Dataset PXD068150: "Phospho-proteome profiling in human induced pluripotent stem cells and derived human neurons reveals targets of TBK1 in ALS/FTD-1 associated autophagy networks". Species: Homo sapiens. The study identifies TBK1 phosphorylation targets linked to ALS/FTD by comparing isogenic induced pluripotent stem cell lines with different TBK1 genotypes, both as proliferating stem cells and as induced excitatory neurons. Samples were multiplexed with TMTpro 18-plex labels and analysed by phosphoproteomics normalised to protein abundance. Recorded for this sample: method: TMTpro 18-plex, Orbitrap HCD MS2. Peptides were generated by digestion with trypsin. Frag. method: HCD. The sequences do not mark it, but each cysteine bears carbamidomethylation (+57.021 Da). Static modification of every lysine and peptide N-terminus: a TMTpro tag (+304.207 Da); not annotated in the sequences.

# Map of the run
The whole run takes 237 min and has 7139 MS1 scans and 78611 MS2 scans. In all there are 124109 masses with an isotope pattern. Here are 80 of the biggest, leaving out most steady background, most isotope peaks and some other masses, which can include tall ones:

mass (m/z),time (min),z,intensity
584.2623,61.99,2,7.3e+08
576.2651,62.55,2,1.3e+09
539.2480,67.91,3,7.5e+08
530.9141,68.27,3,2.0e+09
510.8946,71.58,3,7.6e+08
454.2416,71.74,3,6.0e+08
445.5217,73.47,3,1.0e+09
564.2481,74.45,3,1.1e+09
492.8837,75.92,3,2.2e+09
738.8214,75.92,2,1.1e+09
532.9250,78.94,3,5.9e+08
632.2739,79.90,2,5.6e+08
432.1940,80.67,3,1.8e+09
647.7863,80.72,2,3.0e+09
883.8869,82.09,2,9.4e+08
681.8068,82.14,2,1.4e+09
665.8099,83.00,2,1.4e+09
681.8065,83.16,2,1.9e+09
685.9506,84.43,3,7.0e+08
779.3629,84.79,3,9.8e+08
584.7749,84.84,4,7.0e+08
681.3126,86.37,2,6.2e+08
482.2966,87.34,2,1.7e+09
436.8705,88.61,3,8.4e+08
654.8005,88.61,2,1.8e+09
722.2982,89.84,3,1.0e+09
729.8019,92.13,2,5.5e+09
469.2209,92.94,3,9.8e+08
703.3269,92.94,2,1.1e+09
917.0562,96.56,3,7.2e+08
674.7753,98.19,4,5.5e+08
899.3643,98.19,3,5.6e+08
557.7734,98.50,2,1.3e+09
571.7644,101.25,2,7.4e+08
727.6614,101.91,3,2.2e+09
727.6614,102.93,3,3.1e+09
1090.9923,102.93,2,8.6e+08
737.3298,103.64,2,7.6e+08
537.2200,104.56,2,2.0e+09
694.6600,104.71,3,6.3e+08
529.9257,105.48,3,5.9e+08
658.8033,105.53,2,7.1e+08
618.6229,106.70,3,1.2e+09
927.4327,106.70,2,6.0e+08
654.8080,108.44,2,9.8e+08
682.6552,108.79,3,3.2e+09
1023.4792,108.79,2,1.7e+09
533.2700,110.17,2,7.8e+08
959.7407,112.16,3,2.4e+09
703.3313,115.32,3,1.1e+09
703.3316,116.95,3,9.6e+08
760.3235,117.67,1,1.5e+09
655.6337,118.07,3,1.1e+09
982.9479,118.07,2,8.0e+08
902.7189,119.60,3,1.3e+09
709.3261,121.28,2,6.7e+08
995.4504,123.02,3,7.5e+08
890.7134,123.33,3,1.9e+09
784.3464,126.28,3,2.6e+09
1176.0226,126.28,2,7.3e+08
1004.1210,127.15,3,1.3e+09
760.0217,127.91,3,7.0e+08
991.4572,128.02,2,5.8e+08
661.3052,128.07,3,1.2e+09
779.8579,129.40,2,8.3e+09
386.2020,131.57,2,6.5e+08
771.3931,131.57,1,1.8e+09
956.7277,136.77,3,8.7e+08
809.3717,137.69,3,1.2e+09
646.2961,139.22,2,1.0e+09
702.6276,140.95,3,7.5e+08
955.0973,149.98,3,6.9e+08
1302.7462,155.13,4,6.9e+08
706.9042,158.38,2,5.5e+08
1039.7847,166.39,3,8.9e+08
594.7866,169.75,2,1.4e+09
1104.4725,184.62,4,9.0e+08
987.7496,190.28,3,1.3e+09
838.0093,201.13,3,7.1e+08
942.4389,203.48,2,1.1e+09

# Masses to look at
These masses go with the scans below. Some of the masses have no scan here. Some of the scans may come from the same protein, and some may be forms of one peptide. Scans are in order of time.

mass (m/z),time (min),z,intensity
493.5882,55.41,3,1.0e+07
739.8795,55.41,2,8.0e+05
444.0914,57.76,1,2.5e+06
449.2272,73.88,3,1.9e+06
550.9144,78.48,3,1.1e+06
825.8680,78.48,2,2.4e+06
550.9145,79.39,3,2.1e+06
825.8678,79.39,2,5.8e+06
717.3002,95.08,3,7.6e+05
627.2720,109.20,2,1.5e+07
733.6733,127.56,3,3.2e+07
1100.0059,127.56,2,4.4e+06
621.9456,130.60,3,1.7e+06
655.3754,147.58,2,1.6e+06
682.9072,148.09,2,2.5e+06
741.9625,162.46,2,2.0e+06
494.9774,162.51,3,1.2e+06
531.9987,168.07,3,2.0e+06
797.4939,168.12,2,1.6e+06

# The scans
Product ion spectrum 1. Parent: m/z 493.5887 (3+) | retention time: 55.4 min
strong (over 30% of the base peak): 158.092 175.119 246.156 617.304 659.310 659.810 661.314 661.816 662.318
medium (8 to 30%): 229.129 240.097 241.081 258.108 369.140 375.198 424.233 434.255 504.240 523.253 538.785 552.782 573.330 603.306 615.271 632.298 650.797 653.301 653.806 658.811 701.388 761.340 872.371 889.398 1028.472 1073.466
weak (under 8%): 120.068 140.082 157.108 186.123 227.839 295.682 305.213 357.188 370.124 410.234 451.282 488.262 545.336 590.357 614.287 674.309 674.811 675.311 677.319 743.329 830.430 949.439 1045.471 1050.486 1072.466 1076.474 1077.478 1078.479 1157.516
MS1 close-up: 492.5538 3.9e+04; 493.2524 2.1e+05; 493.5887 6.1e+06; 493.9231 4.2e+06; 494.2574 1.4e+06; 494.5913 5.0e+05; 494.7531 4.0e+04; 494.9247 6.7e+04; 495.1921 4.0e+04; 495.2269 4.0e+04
Peptide call: ERQEQEEAR
Chance of being right: 99%
Source protein: Src substrate cortactin (CTTN, Q14247)
Annotation:
y_2 246.156
y_1 175.119
b_7²⁺ 617.304
y_1-NH3 158.092
y_5 632.298
y_3 375.198
y_7 889.398
y_4 504.240
y_2-NH3 229.129
y_6 761.340
b_1 434.255
b_2-NH3 573.330
b_6²⁺ 552.782
y_8²⁺ 523.253
y_5-NH3 615.271
QE-H2O internal 240.097
b_4²⁺ 424.233
y_7-NH3 872.371
QE internal 258.108
y_8-NH3 1028.472
b_3-NH3 701.388
b_2²⁺ 295.682
intact tag 305.213
b_2 590.357
b_5²⁺ 488.262
y_5-H2O 614.287
y_1-H2O 157.108
y_6-H2O 743.329
y_3-H2O 357.188
b_4-NH3 830.430

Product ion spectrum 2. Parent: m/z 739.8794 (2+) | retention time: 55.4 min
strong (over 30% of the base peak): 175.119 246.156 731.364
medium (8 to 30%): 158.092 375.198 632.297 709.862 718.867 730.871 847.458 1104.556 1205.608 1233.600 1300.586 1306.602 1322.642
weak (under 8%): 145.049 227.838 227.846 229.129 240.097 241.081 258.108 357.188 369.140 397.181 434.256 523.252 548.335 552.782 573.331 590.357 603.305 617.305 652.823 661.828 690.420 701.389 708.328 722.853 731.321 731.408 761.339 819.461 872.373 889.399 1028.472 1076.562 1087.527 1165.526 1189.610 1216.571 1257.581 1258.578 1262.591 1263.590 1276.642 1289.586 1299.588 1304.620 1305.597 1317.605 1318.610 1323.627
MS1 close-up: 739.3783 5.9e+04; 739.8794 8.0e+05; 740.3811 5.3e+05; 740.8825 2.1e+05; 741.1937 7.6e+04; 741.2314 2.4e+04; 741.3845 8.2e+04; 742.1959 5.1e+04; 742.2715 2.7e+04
The same neutral mass as scan 1, at another charge and at about the same time. The peaks in common include scan 1's b_7²⁺, y_1, y_2, y_3, y_5, y_6, y_7 and y_8²⁺.
Peptide call: ERQEQEEAR
Chance of being right: 99%
Source protein: Src substrate cortactin (CTTN, Q14247)
Annotation:
p-NH3²⁺ 731.364
y_2 246.156
y_1 175.119
b_7 1233.600
b_6 1104.556
a_7 1205.608
p-H2O²⁺ 730.871
y_5 632.297
y_3 375.198
y_1-NH3 158.092
b_4 847.458
y_8²⁺ 523.252
y_7 889.399
a_6 1076.562
b_1 434.256
b_8²⁺ 652.823
a_4 819.461
b_7²⁺ 617.305
y_2-NH3 229.129
y_6 761.339
b_2-NH3 573.331
b_3-NH3 701.389
b_2 590.357
b_6²⁺ 552.782
b_7-NH3 1216.571
b_6-NH3 1087.527
QE-H2O internal 240.097
y_8-NH3 1028.472
y_7-NH3 872.373
a_3 690.420
QE internal 258.108
y_3-H2O 357.188

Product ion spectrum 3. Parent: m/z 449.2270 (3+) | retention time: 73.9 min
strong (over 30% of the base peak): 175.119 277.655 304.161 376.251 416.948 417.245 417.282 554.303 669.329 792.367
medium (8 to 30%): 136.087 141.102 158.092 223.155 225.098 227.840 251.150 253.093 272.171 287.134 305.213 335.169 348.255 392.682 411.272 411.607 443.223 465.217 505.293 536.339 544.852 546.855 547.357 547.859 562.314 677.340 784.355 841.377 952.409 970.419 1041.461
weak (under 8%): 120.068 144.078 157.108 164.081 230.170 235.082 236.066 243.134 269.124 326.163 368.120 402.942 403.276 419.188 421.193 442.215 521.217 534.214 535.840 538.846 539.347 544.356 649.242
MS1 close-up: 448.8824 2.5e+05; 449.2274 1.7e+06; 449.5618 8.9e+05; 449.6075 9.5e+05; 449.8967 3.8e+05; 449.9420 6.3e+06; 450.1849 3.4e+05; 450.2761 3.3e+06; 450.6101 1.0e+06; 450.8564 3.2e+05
Peptide call: AEGN(+0.98)DHIER
Chance of being right: 99%
Source protein: BOS complex subunit NOMO1 (NOMO1, Q15155) (or a close relative)
Annotation:
y_1 175.119
y_3 417.245
y_4 554.303
b_1 376.251
y_4²⁺ 277.655
b_5 792.367
y_2 304.161
y_5 669.329
intact tag 305.213
DH internal 253.093
y_5²⁺ 335.169
b_2 505.293
y_7 841.377
b_4 677.340
y_8 970.419
b_3 562.314
y_6²⁺ 392.682
HI-CO internal 223.155
y_6 784.355
a_1 348.255
y_1-NH3 158.092
p-H2O³⁺ 443.223
HI internal 251.150
b_6²⁺ 465.217
DH-CO internal 225.098
y_8-H2O 952.409
y_2-NH3 287.134
y_7²⁺ 421.193
y_5-H2O²⁺ 326.163
N(+0.98)DH internal 368.120
IE internal 243.134
y_1-H2O 157.108

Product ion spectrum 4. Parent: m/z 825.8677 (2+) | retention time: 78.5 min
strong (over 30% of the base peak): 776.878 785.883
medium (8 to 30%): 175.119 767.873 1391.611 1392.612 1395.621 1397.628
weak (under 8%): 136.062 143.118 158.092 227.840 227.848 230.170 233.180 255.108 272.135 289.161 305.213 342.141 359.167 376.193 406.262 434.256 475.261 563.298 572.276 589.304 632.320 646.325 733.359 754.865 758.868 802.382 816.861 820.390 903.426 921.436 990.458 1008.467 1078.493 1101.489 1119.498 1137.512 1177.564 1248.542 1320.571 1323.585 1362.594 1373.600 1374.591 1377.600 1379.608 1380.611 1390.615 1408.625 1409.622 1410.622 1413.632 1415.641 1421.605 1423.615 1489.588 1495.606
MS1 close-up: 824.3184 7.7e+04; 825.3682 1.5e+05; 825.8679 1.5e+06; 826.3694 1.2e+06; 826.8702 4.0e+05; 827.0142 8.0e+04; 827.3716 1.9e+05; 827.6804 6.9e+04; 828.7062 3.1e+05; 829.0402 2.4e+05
Peptide call: EES(+79.97)TSSGNVSNR
Chance of being right: 98%
Source protein: Transcription elongation factor A protein 1 (TCEA1, P23193)
Annotation:
p-H3PO4²⁺ 776.878
y_1 175.119
y_9 921.436
y_11-H3PO4 1119.498
b_1 434.256
b_3-H3PO4 632.320
y_8 820.390
y_7 733.359
y_6 646.325
b_2 563.298
p-H2O²⁺ 816.861
y_10-H3PO4 990.458
y_2-NH3 272.135
y_4 475.261
y_3-NH3 359.167
b_8-H3PO4 1078.493
y_1-NH3 158.092
y_5-NH3 572.276
y_3 376.193
y_2 289.161
intact tag 305.213
a_1 406.262
b_9-H3PO4 1177.564
y_9-H2O 903.426
y_8-H2O 802.382
y_5 589.304

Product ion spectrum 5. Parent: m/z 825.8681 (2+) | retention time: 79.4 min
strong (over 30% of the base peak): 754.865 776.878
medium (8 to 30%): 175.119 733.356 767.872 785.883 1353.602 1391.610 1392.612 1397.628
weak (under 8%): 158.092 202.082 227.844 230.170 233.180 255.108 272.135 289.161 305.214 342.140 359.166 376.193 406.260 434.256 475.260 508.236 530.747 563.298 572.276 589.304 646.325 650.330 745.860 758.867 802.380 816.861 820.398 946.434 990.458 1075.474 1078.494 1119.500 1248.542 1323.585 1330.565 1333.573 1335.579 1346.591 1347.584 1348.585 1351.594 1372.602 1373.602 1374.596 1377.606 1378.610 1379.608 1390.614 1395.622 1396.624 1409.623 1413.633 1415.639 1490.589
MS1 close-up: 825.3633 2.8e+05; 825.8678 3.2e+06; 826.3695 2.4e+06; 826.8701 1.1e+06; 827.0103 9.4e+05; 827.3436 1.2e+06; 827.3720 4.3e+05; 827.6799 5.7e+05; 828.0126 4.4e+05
Same precursor as scan 4. A modification may sit on another residue here, which would move the fragments between the two sites. The peaks in common include scan 4's b_2, y_1, y_2, y_3, y_4, y_5, y_6 and y_7.
Peptide call: EESTS(+79.97)SGNVSNR
Chance of being right: 90%
Not ruled out: EEST(+79.97)SSGNVSNR (5%)
Positional isomers that this scan does not fully resolve.
Source protein: Transcription elongation factor A protein 1 (TCEA1, P23193)
Annotation under the best match:
p-H3PO4²⁺ 776.878
y_7 733.356
y_1 175.119
b_1 434.256
b_2 563.298
b_5-H3PO4 820.398
y_3 376.193
y_10-H3PO4 990.458
y_11-H3PO4 1119.500
b_3 650.330
y_2-NH3 272.135
y_6 646.325
y_1-NH3 158.092
p-H2O²⁺ 816.861
y_4 475.260
y_8-H3PO4 802.380
y_5-NH3 572.276
y_3-NH3 359.166
y_2 289.161
y_5 589.304
a_1 406.260
intact tag 305.214
b_8-H3PO4 1078.494
SN internal 202.082

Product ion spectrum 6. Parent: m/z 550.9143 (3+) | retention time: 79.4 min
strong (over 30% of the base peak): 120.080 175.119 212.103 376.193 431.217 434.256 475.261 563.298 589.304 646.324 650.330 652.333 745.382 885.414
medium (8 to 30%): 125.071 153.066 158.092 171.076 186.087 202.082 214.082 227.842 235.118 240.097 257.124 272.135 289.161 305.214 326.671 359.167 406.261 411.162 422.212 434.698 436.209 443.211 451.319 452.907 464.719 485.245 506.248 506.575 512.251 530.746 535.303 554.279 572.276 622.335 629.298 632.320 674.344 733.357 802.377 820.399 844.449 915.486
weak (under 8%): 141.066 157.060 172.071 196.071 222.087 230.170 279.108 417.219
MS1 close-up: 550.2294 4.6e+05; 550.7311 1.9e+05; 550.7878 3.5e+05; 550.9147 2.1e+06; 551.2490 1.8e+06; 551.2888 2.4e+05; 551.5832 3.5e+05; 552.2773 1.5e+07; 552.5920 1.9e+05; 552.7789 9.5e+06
The same neutral mass as scan 4, at another charge. A modification may sit on another residue here, which would move the fragments between the two sites. The peaks in common include scan 4's b_2, y_1, y_2, y_3, y_4, y_5, y_6 and y_7.
Peptide call: EESTS(+79.97)SGNVSNR
Chance of being right: 80%
Not ruled out: EESTSS(+79.97)GNVSNR (10%)
Positional isomers that this scan does not fully resolve.
Source protein: Transcription elongation factor A protein 1 (TCEA1, P23193)
Annotation under the best match:
b_2 563.298
b_1 434.256
y_3 376.193
y_6 646.324
b_3 650.330
y_1 175.119
y_4 475.261
y_5 589.304
y_1-NH3 158.092
b_3-H2O 632.320
y_7 733.357
a_3 622.335
intact tag 305.214
a_2 535.303
y_2 289.161
y_6-NH3 629.298
a_1 406.261
y_3-NH3 359.167
y_5-NH3 572.276
y_2-NH3 272.135
b_5-H3PO4 820.399
y_8-H3PO4 802.377
SN internal 202.082
GN internal 172.071

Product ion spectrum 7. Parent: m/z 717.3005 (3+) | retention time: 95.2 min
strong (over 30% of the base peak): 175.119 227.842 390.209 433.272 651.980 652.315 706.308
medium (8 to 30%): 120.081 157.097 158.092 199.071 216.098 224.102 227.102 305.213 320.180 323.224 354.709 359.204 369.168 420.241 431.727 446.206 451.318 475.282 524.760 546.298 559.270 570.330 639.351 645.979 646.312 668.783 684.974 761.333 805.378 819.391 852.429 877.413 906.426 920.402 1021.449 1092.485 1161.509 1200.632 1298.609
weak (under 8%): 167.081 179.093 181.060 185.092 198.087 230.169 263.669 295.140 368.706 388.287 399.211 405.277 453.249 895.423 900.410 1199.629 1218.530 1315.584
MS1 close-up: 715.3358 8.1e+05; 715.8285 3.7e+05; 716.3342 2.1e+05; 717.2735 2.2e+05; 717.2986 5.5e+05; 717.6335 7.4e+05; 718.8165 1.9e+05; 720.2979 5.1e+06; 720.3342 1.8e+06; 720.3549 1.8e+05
Peptide call: QHS(+79.97)PGS(+79.97)ADSLSNDSQR
Chance of being right: 99%
Source protein: Protein CBFA2T2 (CBFA2T2, O43439)
Annotation:
y_1 175.119
b_1 433.272
y_6 706.308
y_3 390.209
y_8 906.426
b_3-H3PO4 639.351
intact tag 305.213
y_9 1021.449
b_3-H3PO4²⁺ 320.180
y_7 819.391
y_1-NH3 158.092
y_11-H3PO4 1161.509
b_2 570.330
y_10 1092.485
b_3²⁺ 369.168
b_5²⁺ 446.206
y_12-H3PO4 1218.530
y_13-H3PO4 1315.584
a_1 405.277
b_4-H3PO4²⁺ 368.706

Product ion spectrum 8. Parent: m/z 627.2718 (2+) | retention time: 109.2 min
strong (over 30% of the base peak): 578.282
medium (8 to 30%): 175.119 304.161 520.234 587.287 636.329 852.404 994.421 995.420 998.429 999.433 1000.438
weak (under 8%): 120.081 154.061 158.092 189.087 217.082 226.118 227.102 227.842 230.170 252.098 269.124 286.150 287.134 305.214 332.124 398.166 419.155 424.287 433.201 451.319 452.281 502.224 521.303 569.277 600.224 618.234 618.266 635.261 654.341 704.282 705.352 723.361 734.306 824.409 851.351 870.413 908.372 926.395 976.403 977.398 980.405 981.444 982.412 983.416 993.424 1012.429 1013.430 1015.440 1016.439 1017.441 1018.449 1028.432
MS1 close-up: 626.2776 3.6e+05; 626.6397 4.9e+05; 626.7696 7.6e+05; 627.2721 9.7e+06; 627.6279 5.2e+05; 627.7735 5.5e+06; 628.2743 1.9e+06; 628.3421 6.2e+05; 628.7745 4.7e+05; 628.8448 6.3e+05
Peptide call: FS(+79.97)DSEER
Chance of being right: 99%
Source protein: NEDD4-binding protein 1 (N4BP1, O75113)
Annotation:
p-H3PO4²⁺ 578.282
y_4 520.234
y_1 175.119
y_2 304.161
b_3-H3PO4 636.329
b_5-H3PO4 852.404
imm F 120.081
y_1-NH3 158.092
y_5 635.261
y_2-NH3 287.134
b_4-H3PO4 723.361
intact tag 305.214
b_1 452.281
y_4-H2O 502.224
SE internal 217.082
y_6-H3PO4 704.282
b_6-H3PO4 981.444
b_2-H3PO4 521.303
y_3 433.201
SE-CO internal 189.087
y_2-H2O 286.150
a_1 424.287
b_3 734.306
y_5-NH3 618.234
p-H2O²⁺ 618.266

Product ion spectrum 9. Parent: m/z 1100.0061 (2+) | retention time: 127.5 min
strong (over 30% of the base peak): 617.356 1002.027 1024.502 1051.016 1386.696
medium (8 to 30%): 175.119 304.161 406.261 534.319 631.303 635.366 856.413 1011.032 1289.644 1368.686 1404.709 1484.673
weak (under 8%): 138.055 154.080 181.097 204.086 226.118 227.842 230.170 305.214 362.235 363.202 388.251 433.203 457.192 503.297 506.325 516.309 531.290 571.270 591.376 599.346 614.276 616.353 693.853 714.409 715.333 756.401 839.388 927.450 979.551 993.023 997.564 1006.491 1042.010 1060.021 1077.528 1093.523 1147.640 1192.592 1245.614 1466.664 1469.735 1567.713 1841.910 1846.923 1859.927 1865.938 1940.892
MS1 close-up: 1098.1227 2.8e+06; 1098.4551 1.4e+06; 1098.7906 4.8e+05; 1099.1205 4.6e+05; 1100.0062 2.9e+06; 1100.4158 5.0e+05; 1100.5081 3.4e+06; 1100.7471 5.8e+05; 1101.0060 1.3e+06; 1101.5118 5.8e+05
Peptide call: TQT(+79.97)PPVS(+79.97)PAPQPTEER
Chance of being right: 99%
Source protein: Src substrate cortactin (CTTN, Q14247)
Annotation:
b_3-H3PO4 617.356
y_13-H3PO4 1386.696
y_9 1024.502
p-H3PO4²⁺ 1051.016
y_7 856.413
y_13 1484.673
y_5 631.303
b_1 406.261
b_2 534.319
y_1 175.119
y_2 304.161
y_12-H3PO4 1289.644
b_7-H3PO4 1077.528
y_5-NH3 614.276
PQ internal 226.118
y_10-H3PO4 1093.523
intact tag 305.214
y_9-H2O 1006.491
y_7-NH3 839.388
y_13-H3PO4²⁺ 693.853
y_11-H3PO4 1192.592
b_3 715.333
y_13-H2O 1466.664
b_2-H2O 516.309
y_8 927.450
PTEE internal 457.192
a_2 506.325
b_9-H3PO4 1245.614
b_4-H3PO4 714.409
y_3 433.203
y_14-H3PO4 1567.713

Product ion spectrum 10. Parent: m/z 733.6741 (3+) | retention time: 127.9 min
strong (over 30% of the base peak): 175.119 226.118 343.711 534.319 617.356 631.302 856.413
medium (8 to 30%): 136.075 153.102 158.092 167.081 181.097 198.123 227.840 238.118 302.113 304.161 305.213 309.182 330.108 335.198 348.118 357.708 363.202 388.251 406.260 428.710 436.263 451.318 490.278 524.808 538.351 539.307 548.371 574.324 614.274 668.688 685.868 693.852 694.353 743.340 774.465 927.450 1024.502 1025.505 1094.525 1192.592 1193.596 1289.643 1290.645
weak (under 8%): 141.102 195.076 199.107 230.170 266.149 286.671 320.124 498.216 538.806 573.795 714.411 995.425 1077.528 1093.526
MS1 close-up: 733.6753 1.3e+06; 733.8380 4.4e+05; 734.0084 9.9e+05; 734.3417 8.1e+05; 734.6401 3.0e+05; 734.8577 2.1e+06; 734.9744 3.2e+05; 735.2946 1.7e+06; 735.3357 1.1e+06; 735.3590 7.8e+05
The same neutral mass as scan 9, in a different charge state and at about the same time. Recurring here: that scan's b_1, b_2, y_1, y_2, y_5, y_7, y_8 and y_9.
Peptide call: TQT(+79.97)PPVS(+79.97)PAPQPTEER
Chance of being right: 99%
Source protein: Src substrate cortactin (CTTN, Q14247)
Annotation:
b_3-H3PO4 617.356
y_7 856.413
y_5 631.302
b_2 534.319
PQ internal 226.118
y_1 175.119
y_2 304.161
y_12-H3PO4+i 1290.645
y_9+i 1025.505
b_1 406.260
y_9 1024.502
PT-H2O internal 181.097
y_8 927.450
y_12-H3PO4 1289.643
y_11-H3PO4+i 1193.596
intact tag 305.213
PQ-CO internal 198.123
y_5-NH3 614.274
y_7²⁺ 428.710
y_11-H3PO4 1192.592
y_13-H3PO4²⁺ 693.852
y_1-NH3 158.092
PAP internal 266.149
b_4-H3PO4 714.411
y_10-H3PO4 1093.526
b_7-H3PO4 1077.528
PT internal 199.107

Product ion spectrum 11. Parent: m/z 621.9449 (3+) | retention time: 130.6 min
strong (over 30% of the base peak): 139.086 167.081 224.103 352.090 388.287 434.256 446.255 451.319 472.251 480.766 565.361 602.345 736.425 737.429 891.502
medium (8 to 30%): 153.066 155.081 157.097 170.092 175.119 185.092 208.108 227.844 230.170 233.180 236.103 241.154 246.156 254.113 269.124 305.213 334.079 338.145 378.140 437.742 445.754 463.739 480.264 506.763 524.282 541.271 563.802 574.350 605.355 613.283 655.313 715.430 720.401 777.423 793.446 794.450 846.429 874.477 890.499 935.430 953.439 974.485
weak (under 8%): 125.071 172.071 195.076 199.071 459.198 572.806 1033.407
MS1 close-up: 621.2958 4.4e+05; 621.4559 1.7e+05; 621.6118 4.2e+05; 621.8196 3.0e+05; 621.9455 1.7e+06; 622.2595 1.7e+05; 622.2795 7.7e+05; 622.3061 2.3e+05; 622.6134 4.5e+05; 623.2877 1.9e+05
Peptide call: EPAIT(+79.97)SQNS(+79.97)PEAR
Chance of being right: 50%
Not ruled out: EPAITS(+79.97)QNS(+79.97)PEAR (45%)
Positional isomers that this scan does not fully resolve.
Source protein: Transcription elongation factor A protein 1 (TCEA1, P23193)
Annotation under the best match:
b_3 602.345
y_4 472.251
b_1 434.256
intact tag 305.213
y_1 175.119
b_4 715.430
y_6-H3PO4 655.313
y_2 246.156
a_3 574.350
y_5-H3PO4 541.271

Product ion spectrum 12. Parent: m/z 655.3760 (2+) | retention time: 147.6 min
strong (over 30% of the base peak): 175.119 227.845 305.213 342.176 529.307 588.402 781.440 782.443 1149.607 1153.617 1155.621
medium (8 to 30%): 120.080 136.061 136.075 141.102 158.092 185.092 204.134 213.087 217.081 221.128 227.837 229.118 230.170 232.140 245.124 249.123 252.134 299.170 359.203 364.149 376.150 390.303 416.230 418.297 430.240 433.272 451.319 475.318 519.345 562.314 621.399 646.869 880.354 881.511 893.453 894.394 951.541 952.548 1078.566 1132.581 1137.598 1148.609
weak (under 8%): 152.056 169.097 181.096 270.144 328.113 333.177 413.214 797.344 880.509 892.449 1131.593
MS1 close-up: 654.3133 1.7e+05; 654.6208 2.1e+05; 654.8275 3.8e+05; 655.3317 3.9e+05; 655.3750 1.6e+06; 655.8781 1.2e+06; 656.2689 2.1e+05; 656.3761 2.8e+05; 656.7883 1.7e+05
Peptide call: ITFDVAPSR
Chance of being right: 99%
Source protein: BOS complex subunit NOMO1 (NOMO1, Q15155) (or a close relative)
Annotation:
y_5 529.307
y_1 175.119
y_3-NH3 342.176
b_4 781.440
intact tag 305.213
b_1 418.297
y_3 359.203
TFD internal 364.149
imm F 120.080
y_1-NH3 158.092
a_1 390.303
y_4 430.240
y_2-NH3 245.124
b_2 519.345
b_6 951.541
y_4-NH3 413.214
b_5 880.509
y_8 892.449

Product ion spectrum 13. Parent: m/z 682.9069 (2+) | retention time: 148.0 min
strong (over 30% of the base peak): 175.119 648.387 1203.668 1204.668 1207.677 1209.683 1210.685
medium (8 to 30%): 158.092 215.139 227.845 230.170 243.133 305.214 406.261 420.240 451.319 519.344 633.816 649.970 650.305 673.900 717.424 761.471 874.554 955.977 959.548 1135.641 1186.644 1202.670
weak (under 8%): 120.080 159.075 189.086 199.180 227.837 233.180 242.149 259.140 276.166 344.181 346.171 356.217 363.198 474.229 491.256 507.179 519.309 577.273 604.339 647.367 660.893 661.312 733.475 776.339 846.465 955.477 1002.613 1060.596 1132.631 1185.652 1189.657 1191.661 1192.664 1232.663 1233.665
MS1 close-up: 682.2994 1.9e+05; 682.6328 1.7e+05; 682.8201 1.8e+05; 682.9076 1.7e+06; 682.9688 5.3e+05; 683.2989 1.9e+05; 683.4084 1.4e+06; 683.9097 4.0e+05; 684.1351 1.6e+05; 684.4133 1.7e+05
Peptide call: TLELLQSTR
Chance of being right: 99%
Source protein: Transcription elongation factor A protein 1 (TCEA1, P23193)
Annotation:
b_3 648.387
y_1 175.119
b_4 761.471
y_6 717.424
b_5 874.554
b_1 406.261
y_1-NH3 158.092
y_8 959.548
b_2 519.344
intact tag 305.214
p-H2O²⁺ 673.900
y_3-NH3 346.171
y_7 846.465
y_2 276.166
y_4 491.256
y_2-NH3 259.140
b_6 1002.613
y_5 604.339
LEL internal 356.217
y_4-NH3 474.229
y_3 363.198
a_4 733.475

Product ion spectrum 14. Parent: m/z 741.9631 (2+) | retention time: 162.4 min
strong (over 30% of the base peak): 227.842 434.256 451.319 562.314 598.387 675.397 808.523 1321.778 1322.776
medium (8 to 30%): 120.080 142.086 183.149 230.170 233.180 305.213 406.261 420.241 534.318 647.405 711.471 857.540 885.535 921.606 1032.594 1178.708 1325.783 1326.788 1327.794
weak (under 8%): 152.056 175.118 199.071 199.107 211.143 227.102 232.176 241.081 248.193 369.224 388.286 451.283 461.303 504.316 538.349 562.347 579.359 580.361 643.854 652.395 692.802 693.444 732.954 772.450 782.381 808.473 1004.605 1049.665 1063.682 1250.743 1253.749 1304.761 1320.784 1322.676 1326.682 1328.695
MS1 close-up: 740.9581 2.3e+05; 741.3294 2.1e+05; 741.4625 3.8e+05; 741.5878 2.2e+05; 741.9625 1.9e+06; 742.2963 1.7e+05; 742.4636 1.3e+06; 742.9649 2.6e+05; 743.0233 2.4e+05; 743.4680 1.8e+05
Peptide call: EQLPIFK
Chance of being right: 99%
Source protein: Transcription factor A, mitochondrial (TFAM, Q00059)
Annotation:
y_4 808.523
b_2 562.314
b_3 675.397
b_1 434.256
y_1 451.319
y_2 598.387
a_3 647.405
intact tag 305.213
b_5 885.535
y_5 921.606
a_2 534.318
a_1 406.261
b_6 1032.594
imm F 120.080
a_5 857.540
LP-CO internal 183.149
y_3 711.471
b_4 772.450
LP internal 211.143
y_6 1049.665
p-H2O²⁺ 732.954
a_6 1004.605
y_5²⁺ 461.303

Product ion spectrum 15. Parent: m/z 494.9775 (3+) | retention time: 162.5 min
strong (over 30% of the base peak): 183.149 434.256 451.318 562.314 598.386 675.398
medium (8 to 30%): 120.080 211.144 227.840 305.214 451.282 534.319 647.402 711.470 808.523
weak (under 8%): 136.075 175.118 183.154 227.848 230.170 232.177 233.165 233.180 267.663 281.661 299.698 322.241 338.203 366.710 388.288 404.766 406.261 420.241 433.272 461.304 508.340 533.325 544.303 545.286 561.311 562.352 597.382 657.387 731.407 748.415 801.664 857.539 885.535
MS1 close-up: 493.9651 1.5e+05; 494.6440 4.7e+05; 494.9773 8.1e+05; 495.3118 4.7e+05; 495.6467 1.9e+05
Same neutral mass as scan 14, at another charge and at about the same time. Recurring here: scan 14's b_2, b_3, b_5, y_1, y_2, y_3, y_4 and y_5²⁺.
Peptide call: EQLPIFK
Chance of being right: 99%
Source protein: Transcription factor A, mitochondrial (TFAM, Q00059)
Annotation:
b_2 562.314
y_2 598.386
b_3 675.398
b_1 434.256
LP-CO internal 183.149
y_1 451.318
imm F 120.080
a_3 647.402
a_2 534.319
y_4 808.523
y_3 711.470
intact tag 305.214
LP internal 211.144
a_1 406.261
b_3-H2O 657.387
y_4²⁺ 404.766
b_2-H2O 544.303
b_5 885.535
a_5 857.539
y_2²⁺ 299.698
y_5²⁺ 461.304
b_2-NH3 545.286

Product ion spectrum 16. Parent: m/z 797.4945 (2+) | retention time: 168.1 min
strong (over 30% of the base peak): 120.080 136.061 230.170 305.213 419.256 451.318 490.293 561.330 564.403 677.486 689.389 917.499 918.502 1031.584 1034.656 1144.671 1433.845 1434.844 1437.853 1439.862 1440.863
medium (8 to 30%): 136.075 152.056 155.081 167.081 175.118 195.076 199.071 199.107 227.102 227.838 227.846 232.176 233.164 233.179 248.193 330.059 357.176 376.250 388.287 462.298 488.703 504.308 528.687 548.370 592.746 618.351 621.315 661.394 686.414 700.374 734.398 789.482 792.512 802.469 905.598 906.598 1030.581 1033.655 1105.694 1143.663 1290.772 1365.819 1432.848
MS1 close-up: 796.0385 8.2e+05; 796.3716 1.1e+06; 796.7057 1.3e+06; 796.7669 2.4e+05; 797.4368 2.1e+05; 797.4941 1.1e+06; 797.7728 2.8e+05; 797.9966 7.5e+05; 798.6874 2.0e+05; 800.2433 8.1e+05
Peptide call: NAAGALDLLK
Chance of being right: 99%
Source protein: Transcription elongation factor A protein 1 (TCEA1, P23193)
Annotation:
y_1 451.318
b_7+i 918.502
b_7 917.499
b_1 419.256
intact tag 305.213
b_3 561.330
b_5 689.389
y_3 677.486
b_2 490.293
y_2 564.403
b_6 802.469
b_4 618.351
y_4 792.512
b_8 1030.581
y_7 1033.655
a_2 462.298
b_9 1143.663
y_5 905.598
GALD internal 357.176
a_5 661.394

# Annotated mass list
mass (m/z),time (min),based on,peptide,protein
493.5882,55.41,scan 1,ERQEQEEAR,CTTN
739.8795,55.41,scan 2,ERQEQEEAR,CTTN
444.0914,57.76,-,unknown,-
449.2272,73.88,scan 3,AEGN(+0.98)DHIER,NOMO1 (or a close relative)
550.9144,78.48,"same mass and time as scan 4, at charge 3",EES(+79.97)TSSGNVSNR,TCEA1
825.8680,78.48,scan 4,EES(+79.97)TSSGNVSNR,TCEA1
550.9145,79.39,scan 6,EESTS(+79.97)SGNVSNR (site uncertain),TCEA1
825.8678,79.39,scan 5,EESTS(+79.97)SGNVSNR (site uncertain),TCEA1
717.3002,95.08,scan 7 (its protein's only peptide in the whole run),QHS(+79.97)PGS(+79.97)ADSLSNDSQR,CBFA2T2 (rests on one peptide)
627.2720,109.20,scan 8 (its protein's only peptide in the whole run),FS(+79.97)DSEER,N4BP1 (rests on one peptide)
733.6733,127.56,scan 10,TQT(+79.97)PPVS(+79.97)PAPQPTEER,CTTN
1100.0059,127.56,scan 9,TQT(+79.97)PPVS(+79.97)PAPQPTEER,CTTN
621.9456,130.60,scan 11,EPAIT(+79.97)SQNS(+79.97)PEAR (site uncertain),TCEA1
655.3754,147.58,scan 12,ITFDVAPSR,NOMO1 (or a close relative)
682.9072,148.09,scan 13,TLELLQSTR,TCEA1
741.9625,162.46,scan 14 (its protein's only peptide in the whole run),EQLPIFK,TFAM (rests on one peptide)
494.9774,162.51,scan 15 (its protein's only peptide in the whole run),EQLPIFK,TFAM (rests on one peptide)
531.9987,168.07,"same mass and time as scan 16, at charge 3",NAAGALDLLK,TCEA1
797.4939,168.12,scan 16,NAAGALDLLK,TCEA1

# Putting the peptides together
- Scans 1, 2, 9 and 10: 2 peptides of Src substrate cortactin (CTTN, Q14247). These scans cover residues 380-388 and 399-414 of its 550 residues.
- Scans 3 and 12: 2 peptides of BOS complex subunit NOMO1 (NOMO1, Q15155). These scans cover residues 300-308 and 1020-1028 of its 1222 residues. Each could also come from a close relative.
- Scans 4, 5, 6, 11, 13 and 16: 4 peptides of Transcription elongation factor A protein 1 (TCEA1, P23193). These scans cover residues 20-29, 37-45 and 92-116 of its 301 residues.